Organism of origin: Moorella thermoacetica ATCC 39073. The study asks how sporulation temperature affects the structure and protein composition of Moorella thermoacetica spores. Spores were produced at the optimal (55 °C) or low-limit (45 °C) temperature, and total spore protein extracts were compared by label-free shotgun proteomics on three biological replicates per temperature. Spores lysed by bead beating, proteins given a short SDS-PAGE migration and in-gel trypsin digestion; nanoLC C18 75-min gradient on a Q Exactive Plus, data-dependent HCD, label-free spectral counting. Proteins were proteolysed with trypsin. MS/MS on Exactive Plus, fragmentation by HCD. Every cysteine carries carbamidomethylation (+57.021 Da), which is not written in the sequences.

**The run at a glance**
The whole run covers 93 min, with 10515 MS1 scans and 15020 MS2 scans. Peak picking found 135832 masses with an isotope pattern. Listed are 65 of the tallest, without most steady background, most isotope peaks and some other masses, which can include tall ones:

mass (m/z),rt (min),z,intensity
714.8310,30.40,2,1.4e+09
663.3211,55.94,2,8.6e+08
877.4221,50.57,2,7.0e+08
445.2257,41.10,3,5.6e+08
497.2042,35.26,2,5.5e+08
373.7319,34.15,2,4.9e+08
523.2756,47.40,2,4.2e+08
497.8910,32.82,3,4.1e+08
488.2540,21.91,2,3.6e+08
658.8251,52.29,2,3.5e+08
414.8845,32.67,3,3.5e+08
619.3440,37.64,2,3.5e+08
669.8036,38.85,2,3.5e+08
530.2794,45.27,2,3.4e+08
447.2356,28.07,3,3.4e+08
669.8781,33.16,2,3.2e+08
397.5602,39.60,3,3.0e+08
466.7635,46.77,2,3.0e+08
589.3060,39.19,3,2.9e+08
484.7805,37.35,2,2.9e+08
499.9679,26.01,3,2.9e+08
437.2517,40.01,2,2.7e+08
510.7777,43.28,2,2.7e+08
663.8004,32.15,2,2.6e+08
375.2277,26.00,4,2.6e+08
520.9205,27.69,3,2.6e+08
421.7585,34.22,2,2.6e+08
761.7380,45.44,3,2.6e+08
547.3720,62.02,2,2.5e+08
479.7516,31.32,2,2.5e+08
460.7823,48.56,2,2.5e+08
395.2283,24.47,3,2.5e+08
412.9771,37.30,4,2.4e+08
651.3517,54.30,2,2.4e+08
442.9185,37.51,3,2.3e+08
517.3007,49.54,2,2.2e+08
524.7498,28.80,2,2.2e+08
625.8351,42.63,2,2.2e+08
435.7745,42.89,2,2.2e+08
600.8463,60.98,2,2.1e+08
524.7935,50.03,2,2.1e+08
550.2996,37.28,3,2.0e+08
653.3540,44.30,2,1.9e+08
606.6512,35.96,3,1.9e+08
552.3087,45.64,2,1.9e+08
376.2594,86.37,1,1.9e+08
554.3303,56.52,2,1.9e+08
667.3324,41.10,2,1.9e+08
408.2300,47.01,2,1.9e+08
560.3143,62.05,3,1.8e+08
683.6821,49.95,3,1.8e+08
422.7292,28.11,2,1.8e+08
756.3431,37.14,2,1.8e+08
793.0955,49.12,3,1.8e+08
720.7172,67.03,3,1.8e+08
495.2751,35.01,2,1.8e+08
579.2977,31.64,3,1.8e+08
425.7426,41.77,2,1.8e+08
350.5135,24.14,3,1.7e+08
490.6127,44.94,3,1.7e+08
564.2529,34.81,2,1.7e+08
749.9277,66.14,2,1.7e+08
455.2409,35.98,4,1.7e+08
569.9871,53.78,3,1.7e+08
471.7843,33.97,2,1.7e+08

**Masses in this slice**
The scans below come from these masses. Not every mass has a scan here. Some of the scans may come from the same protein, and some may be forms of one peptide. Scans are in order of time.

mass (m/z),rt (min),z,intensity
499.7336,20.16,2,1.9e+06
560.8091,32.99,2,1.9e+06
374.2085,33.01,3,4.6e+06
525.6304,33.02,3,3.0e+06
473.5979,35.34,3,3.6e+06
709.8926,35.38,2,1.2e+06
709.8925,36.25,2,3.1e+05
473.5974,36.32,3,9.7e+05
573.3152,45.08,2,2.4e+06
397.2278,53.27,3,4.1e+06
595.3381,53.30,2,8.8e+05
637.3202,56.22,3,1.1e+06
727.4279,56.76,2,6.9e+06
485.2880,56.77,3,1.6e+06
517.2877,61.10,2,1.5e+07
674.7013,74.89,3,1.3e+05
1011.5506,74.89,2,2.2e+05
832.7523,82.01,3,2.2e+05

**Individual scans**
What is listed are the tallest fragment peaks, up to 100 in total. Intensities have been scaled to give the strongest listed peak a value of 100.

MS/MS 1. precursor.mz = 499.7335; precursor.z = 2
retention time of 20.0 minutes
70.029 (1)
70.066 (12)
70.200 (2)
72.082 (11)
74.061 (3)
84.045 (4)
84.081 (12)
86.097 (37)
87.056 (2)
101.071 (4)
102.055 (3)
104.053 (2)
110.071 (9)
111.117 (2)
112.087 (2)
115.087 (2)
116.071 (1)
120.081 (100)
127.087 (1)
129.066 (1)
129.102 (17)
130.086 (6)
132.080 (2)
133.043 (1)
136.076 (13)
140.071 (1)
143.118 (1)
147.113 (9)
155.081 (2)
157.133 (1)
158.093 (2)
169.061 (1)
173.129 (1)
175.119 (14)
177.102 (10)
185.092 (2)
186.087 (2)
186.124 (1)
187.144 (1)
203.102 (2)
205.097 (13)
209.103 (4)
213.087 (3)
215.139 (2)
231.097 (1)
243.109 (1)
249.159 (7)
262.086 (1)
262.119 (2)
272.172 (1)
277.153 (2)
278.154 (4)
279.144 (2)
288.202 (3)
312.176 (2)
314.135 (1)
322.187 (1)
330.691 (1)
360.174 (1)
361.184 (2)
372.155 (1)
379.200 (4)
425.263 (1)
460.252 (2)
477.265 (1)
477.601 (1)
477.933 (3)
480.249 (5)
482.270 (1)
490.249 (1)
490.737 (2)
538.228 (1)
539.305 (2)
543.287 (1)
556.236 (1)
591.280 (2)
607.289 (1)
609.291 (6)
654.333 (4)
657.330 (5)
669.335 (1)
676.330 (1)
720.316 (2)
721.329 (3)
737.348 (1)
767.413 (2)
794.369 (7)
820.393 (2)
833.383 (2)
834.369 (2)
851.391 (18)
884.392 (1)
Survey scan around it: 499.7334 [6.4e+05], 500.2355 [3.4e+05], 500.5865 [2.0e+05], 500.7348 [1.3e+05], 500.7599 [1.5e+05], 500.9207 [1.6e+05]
Candidate: FGGQETTMK [99%]
From: NADPH-dependent FMN reductase (Moth_0621, Q2RKT8)
Peak identities:
mz,ion
74.061,imm(T)
84.045,imm(E-18)
84.081,imm(K-17)
101.071,imm(Q)
102.055,imm(E)
104.053,imm(M)
120.081,imm(F)
129.102,y1-18
130.086,y1-17
147.113,y1
158.093,GQ-28 internal
177.102,a2
185.092,TT-18 internal
186.087,GQ internal
203.102,TT internal
205.097,b2
213.087,ET-18 internal
231.097,ET internal
243.109,GGQ internal
262.119,b3
278.154,y2
360.174,y6-18(2+)
379.200,y3
480.249,y4
591.280,y5-18
609.291,y5
720.316,y6-17
737.348,y6
794.369,y7
833.383,y8-18
834.369,y8-17
851.391,y8

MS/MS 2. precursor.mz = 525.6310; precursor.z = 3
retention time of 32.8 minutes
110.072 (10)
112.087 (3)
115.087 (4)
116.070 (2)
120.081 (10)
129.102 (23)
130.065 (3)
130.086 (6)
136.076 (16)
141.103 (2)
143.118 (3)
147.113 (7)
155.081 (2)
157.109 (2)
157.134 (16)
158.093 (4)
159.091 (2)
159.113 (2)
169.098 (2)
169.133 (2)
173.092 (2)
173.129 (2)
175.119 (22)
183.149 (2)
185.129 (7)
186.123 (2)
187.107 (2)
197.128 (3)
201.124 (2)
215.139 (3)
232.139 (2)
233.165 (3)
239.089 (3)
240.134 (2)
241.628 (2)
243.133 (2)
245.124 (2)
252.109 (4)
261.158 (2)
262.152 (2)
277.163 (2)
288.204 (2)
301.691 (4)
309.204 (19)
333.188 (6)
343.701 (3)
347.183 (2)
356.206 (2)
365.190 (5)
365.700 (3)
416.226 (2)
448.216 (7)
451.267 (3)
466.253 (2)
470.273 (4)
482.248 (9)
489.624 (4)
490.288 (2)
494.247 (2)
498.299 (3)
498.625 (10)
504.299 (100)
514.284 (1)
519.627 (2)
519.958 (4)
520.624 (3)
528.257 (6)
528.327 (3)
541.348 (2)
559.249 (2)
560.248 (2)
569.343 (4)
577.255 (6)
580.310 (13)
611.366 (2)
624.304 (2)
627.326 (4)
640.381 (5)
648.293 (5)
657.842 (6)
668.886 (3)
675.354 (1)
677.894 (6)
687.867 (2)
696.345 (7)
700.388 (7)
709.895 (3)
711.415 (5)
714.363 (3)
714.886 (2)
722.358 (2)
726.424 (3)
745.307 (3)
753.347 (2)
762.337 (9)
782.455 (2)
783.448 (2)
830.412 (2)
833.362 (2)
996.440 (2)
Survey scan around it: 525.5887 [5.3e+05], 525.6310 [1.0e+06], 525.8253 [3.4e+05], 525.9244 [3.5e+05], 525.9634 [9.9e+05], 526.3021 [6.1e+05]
Candidate: RLAEVAAATM(ox)TLRR [90%]
From: NADPH-dependent FMN reductase (Moth_0621, Q2RKT8)
Peak identities:
mz,ion
112.087,imm(R-17)
157.109,y1-18
158.093,y1-17
175.119,y1
470.273,b4
504.299,prec-64(3+)
519.627,prec-18(3+)
519.958,prec-17(3+)
528.327,y4-17
541.348,a5
569.343,b5
640.381,b6
675.354,y5-17
677.894,y13-64(2+)
709.895,y13(2+)
711.415,b7
782.455,b8

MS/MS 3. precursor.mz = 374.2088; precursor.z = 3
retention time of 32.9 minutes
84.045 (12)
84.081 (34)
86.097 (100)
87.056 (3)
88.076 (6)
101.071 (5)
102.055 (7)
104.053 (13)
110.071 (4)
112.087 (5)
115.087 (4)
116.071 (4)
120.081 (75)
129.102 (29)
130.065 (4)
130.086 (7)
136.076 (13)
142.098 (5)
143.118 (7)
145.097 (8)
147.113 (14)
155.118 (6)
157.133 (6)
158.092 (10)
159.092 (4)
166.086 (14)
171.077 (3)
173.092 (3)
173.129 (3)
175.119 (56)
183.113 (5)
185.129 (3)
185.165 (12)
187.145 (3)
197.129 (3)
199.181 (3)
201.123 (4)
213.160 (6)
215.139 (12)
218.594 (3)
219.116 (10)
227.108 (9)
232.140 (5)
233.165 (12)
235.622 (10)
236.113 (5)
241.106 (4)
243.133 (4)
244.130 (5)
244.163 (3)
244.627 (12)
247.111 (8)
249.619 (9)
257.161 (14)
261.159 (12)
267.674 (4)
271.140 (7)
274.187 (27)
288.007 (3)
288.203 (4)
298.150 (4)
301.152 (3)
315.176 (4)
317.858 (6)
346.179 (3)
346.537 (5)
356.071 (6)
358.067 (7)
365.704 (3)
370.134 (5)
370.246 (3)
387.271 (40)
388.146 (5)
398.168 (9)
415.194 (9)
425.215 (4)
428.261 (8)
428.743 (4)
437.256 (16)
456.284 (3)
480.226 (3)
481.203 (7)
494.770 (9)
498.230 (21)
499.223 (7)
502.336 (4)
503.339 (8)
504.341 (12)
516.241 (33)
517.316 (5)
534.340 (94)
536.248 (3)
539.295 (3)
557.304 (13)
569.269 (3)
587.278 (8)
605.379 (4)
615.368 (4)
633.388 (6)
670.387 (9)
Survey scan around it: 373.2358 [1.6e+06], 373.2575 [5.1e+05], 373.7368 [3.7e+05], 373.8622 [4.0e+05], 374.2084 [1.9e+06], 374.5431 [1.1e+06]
Candidate: KDGNTAFLVR [99%]
From: NADPH-dependent FMN reductase (Moth_0621, Q2RKT8)
Peak identities:
mz,ion
84.081,imm(K-17)
86.097,imm(L/I)
87.056,imm(N)
112.087,imm(R-17)
120.081,imm(F)
145.097,TA-28 internal
158.092,y1-17
173.092,TA internal
175.119,y1
185.165,LV-28 internal
213.160,LV internal
233.165,FL-28 internal
244.130,b2
249.619,b5-18(2+)
257.161,y2-17
261.159,FL internal
267.674,y4(2+)
274.187,y2
301.152,b3
370.246,y3-17
387.271,y3
388.146,DGNT internal
398.168,b4-17
415.194,b4
498.230,b5-18
516.241,b5
517.316,y4-17
534.340,y4
569.269,b6-18
587.278,b6
605.379,y5

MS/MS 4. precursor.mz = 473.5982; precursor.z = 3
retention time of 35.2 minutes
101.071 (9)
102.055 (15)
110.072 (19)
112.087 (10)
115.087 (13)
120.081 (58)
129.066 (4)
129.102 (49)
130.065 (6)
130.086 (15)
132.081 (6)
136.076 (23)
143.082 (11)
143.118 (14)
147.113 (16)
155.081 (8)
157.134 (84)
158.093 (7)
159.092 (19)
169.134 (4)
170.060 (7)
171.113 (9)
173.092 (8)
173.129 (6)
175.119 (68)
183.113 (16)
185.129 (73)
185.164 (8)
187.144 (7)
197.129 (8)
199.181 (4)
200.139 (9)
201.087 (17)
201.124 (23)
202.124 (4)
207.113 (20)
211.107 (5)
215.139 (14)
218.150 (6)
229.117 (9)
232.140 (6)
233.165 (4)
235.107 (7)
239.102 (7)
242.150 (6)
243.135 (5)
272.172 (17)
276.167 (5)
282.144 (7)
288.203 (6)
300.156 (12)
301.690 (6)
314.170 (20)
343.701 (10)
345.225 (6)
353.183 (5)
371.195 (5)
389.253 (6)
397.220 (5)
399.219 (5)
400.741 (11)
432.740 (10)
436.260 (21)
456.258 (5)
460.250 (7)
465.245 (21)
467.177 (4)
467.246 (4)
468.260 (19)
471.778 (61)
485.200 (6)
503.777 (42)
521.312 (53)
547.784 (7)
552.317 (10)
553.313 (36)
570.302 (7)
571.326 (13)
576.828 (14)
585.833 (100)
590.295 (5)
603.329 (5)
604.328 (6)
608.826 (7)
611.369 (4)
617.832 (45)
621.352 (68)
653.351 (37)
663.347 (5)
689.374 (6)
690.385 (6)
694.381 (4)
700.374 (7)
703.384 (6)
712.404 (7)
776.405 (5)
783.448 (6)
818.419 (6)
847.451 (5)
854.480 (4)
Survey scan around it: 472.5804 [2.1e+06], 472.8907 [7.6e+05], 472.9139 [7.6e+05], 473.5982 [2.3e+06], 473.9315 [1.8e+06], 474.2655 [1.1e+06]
Candidate: LAEVAAATM(ox)TLRR [99%]
From: NADPH-dependent FMN reductase (Moth_0621, Q2RKT8)
Peak identities:
mz,ion
102.055,imm(E)
112.087,imm(R-17)
157.134,a2
158.093,y1-17
175.119,y1
185.129,b2
242.150,VAA internal
282.144,AEV-18 internal
300.156,AEV internal
314.170,b3
371.195,AEVA internal
397.220,y6(2+)
400.741,y7-64(2+)
432.740,y7(2+)
436.260,y8-64(2+)
468.260,y8(2+)
471.778,y9-64(2+)
503.777,y9(2+)
521.312,y10-64(2+)
553.313,y10(2+)
585.833,y11-64(2+)
608.826,y11-18(2+)
617.832,y11(2+)
621.352,y12-64(2+)
653.351,y12(2+)
776.405,y6-17
847.451,y7-17

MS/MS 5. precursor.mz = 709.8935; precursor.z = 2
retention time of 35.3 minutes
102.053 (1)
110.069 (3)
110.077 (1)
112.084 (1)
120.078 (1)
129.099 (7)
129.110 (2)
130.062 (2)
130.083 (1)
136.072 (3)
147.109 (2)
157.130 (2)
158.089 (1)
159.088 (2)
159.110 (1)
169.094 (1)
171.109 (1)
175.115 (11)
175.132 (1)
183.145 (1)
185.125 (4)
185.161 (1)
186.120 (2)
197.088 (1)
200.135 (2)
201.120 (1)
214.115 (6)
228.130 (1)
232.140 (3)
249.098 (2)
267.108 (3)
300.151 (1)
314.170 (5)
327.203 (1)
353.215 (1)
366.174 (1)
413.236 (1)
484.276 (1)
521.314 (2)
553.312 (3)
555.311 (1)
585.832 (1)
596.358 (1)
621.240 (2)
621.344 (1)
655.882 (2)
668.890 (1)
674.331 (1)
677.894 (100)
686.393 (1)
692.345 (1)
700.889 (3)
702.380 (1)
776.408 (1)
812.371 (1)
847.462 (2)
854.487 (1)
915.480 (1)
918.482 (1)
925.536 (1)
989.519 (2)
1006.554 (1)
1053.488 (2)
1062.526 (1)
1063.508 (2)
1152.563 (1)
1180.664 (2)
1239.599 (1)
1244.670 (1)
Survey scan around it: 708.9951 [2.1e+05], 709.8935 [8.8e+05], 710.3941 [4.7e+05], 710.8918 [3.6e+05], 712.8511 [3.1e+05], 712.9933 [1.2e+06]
Relative to scan 2, this peptide measures about 156.10 Da lighter. Shifted by that mass: scan 2's b4 to 314.170 (b3 here), b5 to 413.236 (b4 here), b6 to 484.276 (b5 here), b7 to 555.311 (b6 here).
Candidate: LAEVAAATM(ox)TLRR [90%]
From: NADPH-dependent FMN reductase (Moth_0621, Q2RKT8)
Peak identities:
mz,ion
314.170,b3
413.236,b4
484.276,b5
521.314,y10-64(2+)
553.312,y10(2+)
555.311,b6
677.894,prec-64(2+)
700.889,prec-18(2+)
776.408,y6-17
847.462,y7-17
918.482,y8-17
989.519,y9-17
1006.554,y9
1180.664,b12-64
1244.670,b12

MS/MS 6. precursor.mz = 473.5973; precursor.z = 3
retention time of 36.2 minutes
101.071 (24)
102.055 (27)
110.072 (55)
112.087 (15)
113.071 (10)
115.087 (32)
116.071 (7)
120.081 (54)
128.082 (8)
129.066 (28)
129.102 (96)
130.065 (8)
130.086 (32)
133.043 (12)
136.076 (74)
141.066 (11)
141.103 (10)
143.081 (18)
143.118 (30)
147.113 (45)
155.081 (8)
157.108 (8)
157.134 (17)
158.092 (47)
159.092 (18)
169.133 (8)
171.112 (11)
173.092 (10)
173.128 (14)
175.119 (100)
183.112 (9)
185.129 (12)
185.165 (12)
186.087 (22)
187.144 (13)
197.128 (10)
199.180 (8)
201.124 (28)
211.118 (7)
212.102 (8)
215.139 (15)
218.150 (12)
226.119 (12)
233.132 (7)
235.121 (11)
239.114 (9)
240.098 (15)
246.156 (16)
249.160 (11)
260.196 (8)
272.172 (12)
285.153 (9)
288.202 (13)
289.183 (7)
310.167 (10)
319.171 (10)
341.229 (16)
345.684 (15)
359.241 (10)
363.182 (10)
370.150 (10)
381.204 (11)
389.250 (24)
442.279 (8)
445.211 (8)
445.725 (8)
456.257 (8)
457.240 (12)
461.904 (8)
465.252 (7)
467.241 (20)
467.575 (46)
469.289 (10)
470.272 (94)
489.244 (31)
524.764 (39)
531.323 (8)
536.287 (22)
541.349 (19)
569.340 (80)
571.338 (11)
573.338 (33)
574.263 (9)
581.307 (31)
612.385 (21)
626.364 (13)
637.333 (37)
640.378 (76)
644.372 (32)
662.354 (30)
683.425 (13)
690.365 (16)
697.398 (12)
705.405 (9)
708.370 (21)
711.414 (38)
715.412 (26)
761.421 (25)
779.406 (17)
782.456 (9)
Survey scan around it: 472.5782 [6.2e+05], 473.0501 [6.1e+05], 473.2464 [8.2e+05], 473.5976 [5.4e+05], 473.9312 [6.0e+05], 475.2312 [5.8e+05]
Relative to scan 2, this peptide measures about 156.10 Da lighter. Recurring here: scan 2's b4, b5, b6, b7, b8 and y1.
Candidate: RLAEVAAATM(ox)TLR [99%]
From: NADPH-dependent FMN reductase (Moth_0621, Q2RKT8)
Peak identities:
mz,ion
102.055,imm(E)
112.087,imm(R-17)
157.108,y1-18
158.092,y1-17
175.119,y1
288.202,y2
310.167,y5-18(2+)
319.171,y5(2+)
341.229,b3
345.684,y6-18(2+)
381.204,y7-18(2+)
389.250,y3
442.279,a4
470.272,b4
536.287,y4
541.349,a5
569.340,b5
573.338,y5-64
612.385,a6
637.333,y5
640.378,b6
644.372,y6-64
690.365,y6-18
708.370,y6
711.414,b7
715.412,y7-64
779.406,y7
782.456,b8

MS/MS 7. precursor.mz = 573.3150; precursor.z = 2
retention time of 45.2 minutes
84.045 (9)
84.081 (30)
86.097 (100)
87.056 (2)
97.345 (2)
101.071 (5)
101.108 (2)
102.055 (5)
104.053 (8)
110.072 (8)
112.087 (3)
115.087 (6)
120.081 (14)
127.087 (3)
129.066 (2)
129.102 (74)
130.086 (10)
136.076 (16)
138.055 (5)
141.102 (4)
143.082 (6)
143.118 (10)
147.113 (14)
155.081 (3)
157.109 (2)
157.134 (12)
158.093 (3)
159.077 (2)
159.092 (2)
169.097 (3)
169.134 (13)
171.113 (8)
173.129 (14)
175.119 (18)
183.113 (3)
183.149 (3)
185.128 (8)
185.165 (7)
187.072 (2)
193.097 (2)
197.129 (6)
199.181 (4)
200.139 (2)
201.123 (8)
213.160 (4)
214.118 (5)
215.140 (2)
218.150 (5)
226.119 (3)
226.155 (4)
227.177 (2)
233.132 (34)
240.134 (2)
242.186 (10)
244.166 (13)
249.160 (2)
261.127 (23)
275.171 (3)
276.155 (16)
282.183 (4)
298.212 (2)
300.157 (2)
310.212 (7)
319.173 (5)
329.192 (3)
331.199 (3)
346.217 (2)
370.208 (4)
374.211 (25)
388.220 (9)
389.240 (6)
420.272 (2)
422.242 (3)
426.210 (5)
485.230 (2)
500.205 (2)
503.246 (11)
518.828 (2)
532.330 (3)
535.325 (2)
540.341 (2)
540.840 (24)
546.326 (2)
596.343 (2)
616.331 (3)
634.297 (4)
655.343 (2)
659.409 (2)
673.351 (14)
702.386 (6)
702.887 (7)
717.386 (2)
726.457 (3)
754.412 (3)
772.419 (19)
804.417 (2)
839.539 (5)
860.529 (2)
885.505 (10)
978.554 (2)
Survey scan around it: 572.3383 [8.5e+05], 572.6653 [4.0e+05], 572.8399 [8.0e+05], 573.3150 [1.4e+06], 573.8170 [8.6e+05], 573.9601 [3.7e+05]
Candidate: M(ox)LIVGLN(deam)GSPK [99%]
From: NADPH-dependent FMN reductase (Moth_0621, Q2RKT8)
Peak identities:
mz,ion
84.081,imm(K-17)
86.097,imm(L/I)
101.108,imm(K)
104.053,imm(M)
129.102,y1-18
130.086,y1-17
147.113,y1
197.129,b2-64
226.155,y2-18
233.132,a2
244.166,y2
261.127,b2
300.157,y6-17(2+)
310.212,b3-64
331.199,y3
346.217,a3
370.208,y4-18
374.211,b3
388.220,y4
485.230,y5-18
503.246,y5
616.331,y6
655.343,y7-18
673.351,y7
754.412,y8-18
772.419,y8
885.505,y9

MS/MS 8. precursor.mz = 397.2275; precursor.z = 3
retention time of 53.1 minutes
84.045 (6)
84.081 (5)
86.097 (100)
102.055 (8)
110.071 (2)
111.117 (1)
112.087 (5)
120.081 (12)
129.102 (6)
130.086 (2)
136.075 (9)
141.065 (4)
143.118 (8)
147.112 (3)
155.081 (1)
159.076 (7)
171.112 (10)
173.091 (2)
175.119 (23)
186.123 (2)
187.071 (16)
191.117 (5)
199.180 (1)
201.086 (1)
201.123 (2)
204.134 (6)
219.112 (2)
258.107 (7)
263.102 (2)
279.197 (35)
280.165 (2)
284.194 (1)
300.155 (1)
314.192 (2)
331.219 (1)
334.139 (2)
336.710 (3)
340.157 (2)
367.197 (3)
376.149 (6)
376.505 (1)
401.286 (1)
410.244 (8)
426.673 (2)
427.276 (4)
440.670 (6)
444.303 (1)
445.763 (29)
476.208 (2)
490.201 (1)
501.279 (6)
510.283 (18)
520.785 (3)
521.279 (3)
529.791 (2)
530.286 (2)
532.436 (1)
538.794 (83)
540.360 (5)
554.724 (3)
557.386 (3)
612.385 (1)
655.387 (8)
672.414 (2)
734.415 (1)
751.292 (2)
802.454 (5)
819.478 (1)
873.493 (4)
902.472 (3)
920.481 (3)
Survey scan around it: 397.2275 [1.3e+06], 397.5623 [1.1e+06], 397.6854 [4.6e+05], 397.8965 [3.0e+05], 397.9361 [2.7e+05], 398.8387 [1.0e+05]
Candidate: LGEAFDLLRR [99%]
From: NADPH-dependent FMN reductase (Moth_0621, Q2RKT8)
Peak identities:
mz,ion
84.045,imm(E-18)
86.097,imm(L/I)
102.055,imm(E)
112.087,imm(R-17)
120.081,imm(F)
143.118,a2
159.076,GE-28 internal
171.112,b2
173.091,EA-28 internal
175.119,y1
187.071,GE internal
191.117,AF-28 internal
201.086,EA internal
219.112,AF internal
258.107,GEA internal
263.102,FD internal
279.197,y4(2+)
300.155,b3
314.192,y2-17
331.219,y2
334.139,AFD internal
336.710,y5(2+)
410.244,y6(2+)
427.276,y3-17
444.303,y3
445.763,y7(2+)
501.279,y8-18(2+)
510.283,y8(2+)
529.791,y9-18(2+)
530.286,y9-17(2+)
538.794,y9(2+)
540.360,y4-17
557.386,y4
655.387,y5-17
672.414,y5
802.454,y6-17
819.478,y6
873.493,y7-17

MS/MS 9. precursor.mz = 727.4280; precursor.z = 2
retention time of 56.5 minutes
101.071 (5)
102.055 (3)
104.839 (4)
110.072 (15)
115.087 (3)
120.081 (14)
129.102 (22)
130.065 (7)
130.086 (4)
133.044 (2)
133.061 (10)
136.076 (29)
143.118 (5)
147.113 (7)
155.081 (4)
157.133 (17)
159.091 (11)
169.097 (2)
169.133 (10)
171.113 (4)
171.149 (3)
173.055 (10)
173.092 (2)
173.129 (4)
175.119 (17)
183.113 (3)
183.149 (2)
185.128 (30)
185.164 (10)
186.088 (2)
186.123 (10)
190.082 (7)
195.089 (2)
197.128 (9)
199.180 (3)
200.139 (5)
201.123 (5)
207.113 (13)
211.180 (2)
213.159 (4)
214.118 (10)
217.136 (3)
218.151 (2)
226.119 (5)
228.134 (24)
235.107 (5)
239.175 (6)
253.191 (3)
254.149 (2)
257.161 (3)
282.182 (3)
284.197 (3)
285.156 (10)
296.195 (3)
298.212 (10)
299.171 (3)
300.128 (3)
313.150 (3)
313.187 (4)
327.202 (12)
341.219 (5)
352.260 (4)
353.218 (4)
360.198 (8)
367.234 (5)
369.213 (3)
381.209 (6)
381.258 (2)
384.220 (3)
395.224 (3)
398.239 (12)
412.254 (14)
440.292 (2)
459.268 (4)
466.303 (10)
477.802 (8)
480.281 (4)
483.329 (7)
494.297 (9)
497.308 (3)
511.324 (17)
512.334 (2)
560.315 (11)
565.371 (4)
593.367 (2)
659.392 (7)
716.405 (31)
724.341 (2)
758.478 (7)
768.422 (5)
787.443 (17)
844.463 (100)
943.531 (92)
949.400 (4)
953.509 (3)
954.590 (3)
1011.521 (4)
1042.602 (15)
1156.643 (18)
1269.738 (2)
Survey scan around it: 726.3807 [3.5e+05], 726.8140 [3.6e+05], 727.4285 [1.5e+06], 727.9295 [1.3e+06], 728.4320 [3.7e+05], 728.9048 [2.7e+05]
Candidate: ALLNVVGAGVTVGGAR [99%]
From: NADPH-dependent FMN reductase (Moth_0621, Q2RKT8)
Peak identities:
mz,ion
157.133,a2
173.129,VT-28 internal
175.119,y1
183.113,VT-18 internal
185.128,b2
186.088,GAG internal
186.123,NV-28 internal
200.139,LN-28 internal
201.123,VT internal
214.118,NV internal
228.134,LN internal
285.156,VGAG internal
298.212,b3
313.187,NVV internal
327.202,LNV internal
341.219,LLN internal
360.198,y4
395.224,b4-17
412.254,b4
459.268,y5
483.329,a5
494.297,b5-17
511.324,b5
560.315,y6
593.367,b6-17
716.405,y8
787.443,y9
844.463,y10
943.531,y11
1042.602,y12
1156.643,y13
1269.738,y14

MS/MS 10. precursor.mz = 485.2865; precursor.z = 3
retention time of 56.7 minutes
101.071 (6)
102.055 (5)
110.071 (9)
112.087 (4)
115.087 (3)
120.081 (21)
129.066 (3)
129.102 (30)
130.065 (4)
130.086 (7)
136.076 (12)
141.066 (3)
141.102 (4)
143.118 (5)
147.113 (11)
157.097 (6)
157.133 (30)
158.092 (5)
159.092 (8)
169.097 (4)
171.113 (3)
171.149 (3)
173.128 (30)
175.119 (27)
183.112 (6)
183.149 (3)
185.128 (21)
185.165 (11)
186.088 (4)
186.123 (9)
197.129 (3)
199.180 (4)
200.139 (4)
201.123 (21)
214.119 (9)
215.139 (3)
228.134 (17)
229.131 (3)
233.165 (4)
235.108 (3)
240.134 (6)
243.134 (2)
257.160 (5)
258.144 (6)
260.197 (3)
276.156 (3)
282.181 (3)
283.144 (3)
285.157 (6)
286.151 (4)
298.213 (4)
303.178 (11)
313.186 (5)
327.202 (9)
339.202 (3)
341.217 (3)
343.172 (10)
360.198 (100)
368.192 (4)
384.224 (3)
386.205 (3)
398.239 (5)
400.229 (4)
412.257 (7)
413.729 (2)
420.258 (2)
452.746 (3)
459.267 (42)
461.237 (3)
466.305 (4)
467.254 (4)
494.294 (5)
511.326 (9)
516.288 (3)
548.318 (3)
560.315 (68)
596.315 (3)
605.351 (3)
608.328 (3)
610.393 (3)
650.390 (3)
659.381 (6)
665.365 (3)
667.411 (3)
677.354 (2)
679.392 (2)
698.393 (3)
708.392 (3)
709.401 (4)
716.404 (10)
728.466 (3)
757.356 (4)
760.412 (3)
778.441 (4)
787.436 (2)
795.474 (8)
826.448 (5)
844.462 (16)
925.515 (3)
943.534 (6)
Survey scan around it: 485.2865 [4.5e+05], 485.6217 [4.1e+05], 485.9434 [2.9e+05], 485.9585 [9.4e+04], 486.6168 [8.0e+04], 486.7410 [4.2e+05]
Same neutral mass as scan 9, at another charge and at about the same time. Shared peaks include scan 9's y1, y4, y5, y6, y8, y9, y10 and y11.
Candidate: ALLNVVGAGVTVGGAR [99%]
From: NADPH-dependent FMN reductase (Moth_0621, Q2RKT8)
Peak identities:
mz,ion
101.071,GA-28 internal
112.087,imm(R-17)
129.066,GA internal
129.102,VG-28 internal
157.097,VG internal
157.133,a2
158.092,y1-17
173.128,VT-28 internal
175.119,y1
183.112,VT-18 internal
185.128,b2
186.088,GAG internal
186.123,NV-28 internal
200.139,LN-28 internal
201.123,VT internal
214.119,NV internal
228.134,LN internal
229.131,y2-17
240.134,GVT-18 internal
258.144,GVT internal
285.157,VGAG internal
286.151,y3-17
298.213,b3
303.178,y3
313.186,NVV internal
327.202,LNV internal
341.217,LLN internal
343.172,y4-17
360.198,y4
412.257,b4
413.729,y10-18(2+)
459.267,y5
494.294,b5-17
511.326,b5
560.315,y6
610.393,b6
650.390,b7-17
659.381,y7
667.411,b7
698.393,y8-18
716.404,y8
778.441,b9-17
787.436,y9
795.474,b9
826.448,y10-18
844.462,y10
925.515,y11-18
943.534,y11

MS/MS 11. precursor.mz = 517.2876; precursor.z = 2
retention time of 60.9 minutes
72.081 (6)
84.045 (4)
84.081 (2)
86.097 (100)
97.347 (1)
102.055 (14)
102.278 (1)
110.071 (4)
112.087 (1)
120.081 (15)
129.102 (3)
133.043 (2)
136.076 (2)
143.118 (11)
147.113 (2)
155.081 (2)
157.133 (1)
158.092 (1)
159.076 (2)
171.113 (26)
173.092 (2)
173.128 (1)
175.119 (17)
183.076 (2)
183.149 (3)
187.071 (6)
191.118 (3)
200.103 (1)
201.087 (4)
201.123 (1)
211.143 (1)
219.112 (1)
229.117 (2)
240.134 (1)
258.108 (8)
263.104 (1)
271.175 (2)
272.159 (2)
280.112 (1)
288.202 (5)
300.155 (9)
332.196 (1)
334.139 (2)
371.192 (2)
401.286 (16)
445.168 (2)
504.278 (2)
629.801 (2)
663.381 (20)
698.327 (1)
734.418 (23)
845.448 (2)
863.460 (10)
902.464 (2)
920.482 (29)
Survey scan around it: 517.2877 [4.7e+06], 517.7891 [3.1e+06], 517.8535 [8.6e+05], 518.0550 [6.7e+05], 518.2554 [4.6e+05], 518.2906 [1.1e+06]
Compared with scan 8, the neutral mass is about 156.10 Da lighter. Shared peaks include scan 8's b2, b3 and y1. Shifted by that mass, divided by the ion's charge: scan 8's y3 to 288.202 (y2 here), y4 to 401.286 (y3 here), y6 to 663.381 (y5 here), y6(2+) to 332.196 (y5(2+) here).
Candidate: LGEAFDLLR [99%]
From: NADPH-dependent FMN reductase (Moth_0621, Q2RKT8)
Peak identities:
mz,ion
84.045,imm(E-18)
86.097,imm(L/I)
102.055,imm(E)
112.087,imm(R-17)
120.081,imm(F)
143.118,a2
158.092,y1-17
159.076,GE-28 internal
171.113,b2
173.092,EA-28 internal
175.119,y1
183.076,EA-18 internal
187.071,GE internal
191.118,AF-28 internal
201.087,EA internal
201.123,DL-28 internal
219.112,AF internal
229.117,DL internal
258.108,GEA internal
263.104,FD internal
271.175,y2-17
272.159,a3
288.202,y2
300.155,b3
332.196,y5(2+)
334.139,AFD internal
371.192,b4
401.286,y3
663.381,y5
734.418,y6
845.448,y7-18
863.460,y7
902.464,y8-18
920.482,y8

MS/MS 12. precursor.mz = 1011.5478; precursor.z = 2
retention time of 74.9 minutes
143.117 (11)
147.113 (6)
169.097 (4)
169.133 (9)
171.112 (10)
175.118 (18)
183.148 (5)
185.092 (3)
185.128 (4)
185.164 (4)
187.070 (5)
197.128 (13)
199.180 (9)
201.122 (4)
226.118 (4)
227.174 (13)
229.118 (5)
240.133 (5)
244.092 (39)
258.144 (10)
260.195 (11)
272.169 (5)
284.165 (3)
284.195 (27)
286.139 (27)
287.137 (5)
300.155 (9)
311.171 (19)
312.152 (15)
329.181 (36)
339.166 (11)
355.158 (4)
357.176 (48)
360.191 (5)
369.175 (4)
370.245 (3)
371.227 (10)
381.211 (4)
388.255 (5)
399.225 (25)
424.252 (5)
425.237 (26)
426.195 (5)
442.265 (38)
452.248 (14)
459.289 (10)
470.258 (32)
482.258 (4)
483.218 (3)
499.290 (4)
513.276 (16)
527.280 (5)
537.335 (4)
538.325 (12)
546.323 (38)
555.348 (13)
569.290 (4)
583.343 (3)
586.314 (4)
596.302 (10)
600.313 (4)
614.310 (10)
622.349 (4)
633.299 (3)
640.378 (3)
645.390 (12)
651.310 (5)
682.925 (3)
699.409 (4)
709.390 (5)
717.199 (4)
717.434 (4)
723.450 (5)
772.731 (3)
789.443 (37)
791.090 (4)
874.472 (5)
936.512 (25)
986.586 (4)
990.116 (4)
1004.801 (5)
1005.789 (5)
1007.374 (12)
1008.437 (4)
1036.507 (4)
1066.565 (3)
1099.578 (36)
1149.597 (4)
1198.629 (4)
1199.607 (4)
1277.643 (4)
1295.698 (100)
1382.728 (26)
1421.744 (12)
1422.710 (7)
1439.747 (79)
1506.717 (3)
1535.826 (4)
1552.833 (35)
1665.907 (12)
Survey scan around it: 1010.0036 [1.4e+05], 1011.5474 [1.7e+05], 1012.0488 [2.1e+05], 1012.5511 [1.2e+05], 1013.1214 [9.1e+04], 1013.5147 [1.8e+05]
Candidate: ADGLLLGSPVYFGSVSAQLK [99%]
From: NADPH-dependent FMN reductase (Moth_0621, Q2RKT8)
Peak identities:
mz,ion
143.117,GL-28 internal
147.113,y1
169.133,PV-28 internal
171.112,GL internal
185.092,SP internal
187.070,b2
197.128,PV internal
199.180,LL-28 internal
227.174,LL internal
240.133,LGS-18 internal
244.092,b3
258.144,LGS internal
260.195,y2
284.195,GLL internal
286.139,DGL internal
287.137,SAQ internal
329.181,a4
339.166,b4-18
357.176,b4
360.191,PVY internal
370.245,y3-18
371.227,y3-17
388.255,y3
399.225,DGLL internal
442.265,y4-17
452.248,b5-18
459.289,y4
470.258,b5
546.323,y5
555.348,a6
583.343,b6
622.349,b7-18
645.390,y6
651.310,PVYFGS internal
709.390,b8-18
789.443,y8
936.512,y9
1099.578,y10
1295.698,y12
1382.728,y13
1421.744,y14-18
1422.710,y14-17
1439.747,y14
1552.833,y15
1665.907,y16

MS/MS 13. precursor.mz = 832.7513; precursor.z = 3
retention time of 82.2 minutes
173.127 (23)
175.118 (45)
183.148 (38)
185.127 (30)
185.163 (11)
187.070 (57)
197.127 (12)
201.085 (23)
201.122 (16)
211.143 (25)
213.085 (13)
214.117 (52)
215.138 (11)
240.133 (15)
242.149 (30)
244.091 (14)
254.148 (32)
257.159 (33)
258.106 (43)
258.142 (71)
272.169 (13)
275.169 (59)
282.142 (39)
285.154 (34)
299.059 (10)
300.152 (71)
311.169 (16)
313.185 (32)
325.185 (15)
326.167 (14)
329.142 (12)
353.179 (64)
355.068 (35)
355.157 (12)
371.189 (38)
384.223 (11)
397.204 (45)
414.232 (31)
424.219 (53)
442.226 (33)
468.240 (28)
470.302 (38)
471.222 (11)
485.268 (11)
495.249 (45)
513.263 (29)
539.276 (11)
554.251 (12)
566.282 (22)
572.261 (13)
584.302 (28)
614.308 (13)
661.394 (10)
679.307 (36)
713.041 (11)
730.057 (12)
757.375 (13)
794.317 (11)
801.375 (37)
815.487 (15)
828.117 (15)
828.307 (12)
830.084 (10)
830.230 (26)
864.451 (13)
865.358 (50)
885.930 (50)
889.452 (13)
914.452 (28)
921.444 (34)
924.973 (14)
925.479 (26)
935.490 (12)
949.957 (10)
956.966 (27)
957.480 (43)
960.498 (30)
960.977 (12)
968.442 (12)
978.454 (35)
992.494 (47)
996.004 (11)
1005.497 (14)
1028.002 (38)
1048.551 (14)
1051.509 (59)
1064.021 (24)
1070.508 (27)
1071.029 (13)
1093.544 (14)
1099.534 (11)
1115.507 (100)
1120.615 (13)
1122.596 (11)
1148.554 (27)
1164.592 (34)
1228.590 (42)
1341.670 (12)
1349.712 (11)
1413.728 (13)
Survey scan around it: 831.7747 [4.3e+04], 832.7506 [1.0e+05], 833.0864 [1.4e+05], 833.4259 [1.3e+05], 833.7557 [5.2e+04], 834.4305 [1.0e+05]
Candidate: EGLAAAAAAGAETALIHIADAM(ox)ADQK [99%]
From: NADPH-dependent FMN reductase (Moth_0621, Q2RKT8)
Peak identities:
mz,ion
185.127,LA internal
187.070,b2
201.085,AE internal
214.117,AAA internal
242.149,GLA internal
244.091,DQ internal
257.159,y2-18
258.106,GAE internal
258.142,y2-17
275.169,y2
282.142,b3-18
285.154,AAAA internal
300.152,b3
313.185,GLAA internal
329.142,AGAE internal
353.179,b4-18
371.189,b4
414.232,a5
424.219,b5-18
442.226,b5
485.268,a6
495.249,b6-18
513.263,b6
566.282,b7-18
584.302,b7
679.307,y6
757.375,y14(2+)
865.358,y8
885.930,y17(2+)
889.452,y18-64(2+)
914.452,y9-64
921.444,y18(2+)
924.973,y19-64(2+)
925.479,y19-64(2+) 13C
956.966,y19(2+)
978.454,y9
992.494,y20(2+)
996.004,y21-64(2+)
1028.002,y21(2+)
1051.509,y10-64
1115.507,y10
1164.592,y11-64
1228.590,y11
1341.670,y12

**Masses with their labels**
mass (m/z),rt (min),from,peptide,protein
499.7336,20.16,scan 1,FGGQETTMK,NADPH-dependent FMN reductase (Q2RKT8)
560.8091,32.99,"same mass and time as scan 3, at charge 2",KDGNTAFLVR,NADPH-dependent FMN reductase (Q2RKT8)
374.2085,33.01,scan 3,KDGNTAFLVR,NADPH-dependent FMN reductase (Q2RKT8)
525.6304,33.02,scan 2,RLAEVAAATM(ox)TLRR,NADPH-dependent FMN reductase (Q2RKT8)
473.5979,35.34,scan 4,LAEVAAATM(ox)TLRR,NADPH-dependent FMN reductase (Q2RKT8)
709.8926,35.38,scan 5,LAEVAAATM(ox)TLRR,NADPH-dependent FMN reductase (Q2RKT8)
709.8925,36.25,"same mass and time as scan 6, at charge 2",RLAEVAAATM(ox)TLR,NADPH-dependent FMN reductase (Q2RKT8)
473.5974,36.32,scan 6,RLAEVAAATM(ox)TLR,NADPH-dependent FMN reductase (Q2RKT8)
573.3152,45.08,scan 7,M(ox)LIVGLN(deam)GSPK,NADPH-dependent FMN reductase (Q2RKT8)
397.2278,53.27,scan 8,LGEAFDLLRR,NADPH-dependent FMN reductase (Q2RKT8)
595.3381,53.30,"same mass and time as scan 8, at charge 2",LGEAFDLLRR,NADPH-dependent FMN reductase (Q2RKT8)
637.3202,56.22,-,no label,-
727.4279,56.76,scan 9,ALLNVVGAGVTVGGAR,NADPH-dependent FMN reductase (Q2RKT8)
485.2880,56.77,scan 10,ALLNVVGAGVTVGGAR,NADPH-dependent FMN reductase (Q2RKT8)
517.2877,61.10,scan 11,LGEAFDLLR,NADPH-dependent FMN reductase (Q2RKT8)
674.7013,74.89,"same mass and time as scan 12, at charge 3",ADGLLLGSPVYFGSVSAQLK,NADPH-dependent FMN reductase (Q2RKT8)
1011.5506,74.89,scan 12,ADGLLLGSPVYFGSVSAQLK,NADPH-dependent FMN reductase (Q2RKT8)
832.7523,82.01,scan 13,EGLAAAAAAGAETALIHIADAM(ox)ADQK,NADPH-dependent FMN reductase (Q2RKT8)

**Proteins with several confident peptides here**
- Scans 1, 2, 3, 4, 5, 6, 7, 8, 9, 10, 11, 12 and 13: 11 peptides of NADPH-dependent FMN reductase (Moth_0621, Q2RKT8). These scans cover residues 1-47, 68-97, 111-135 and 185-198 of its 201 residues.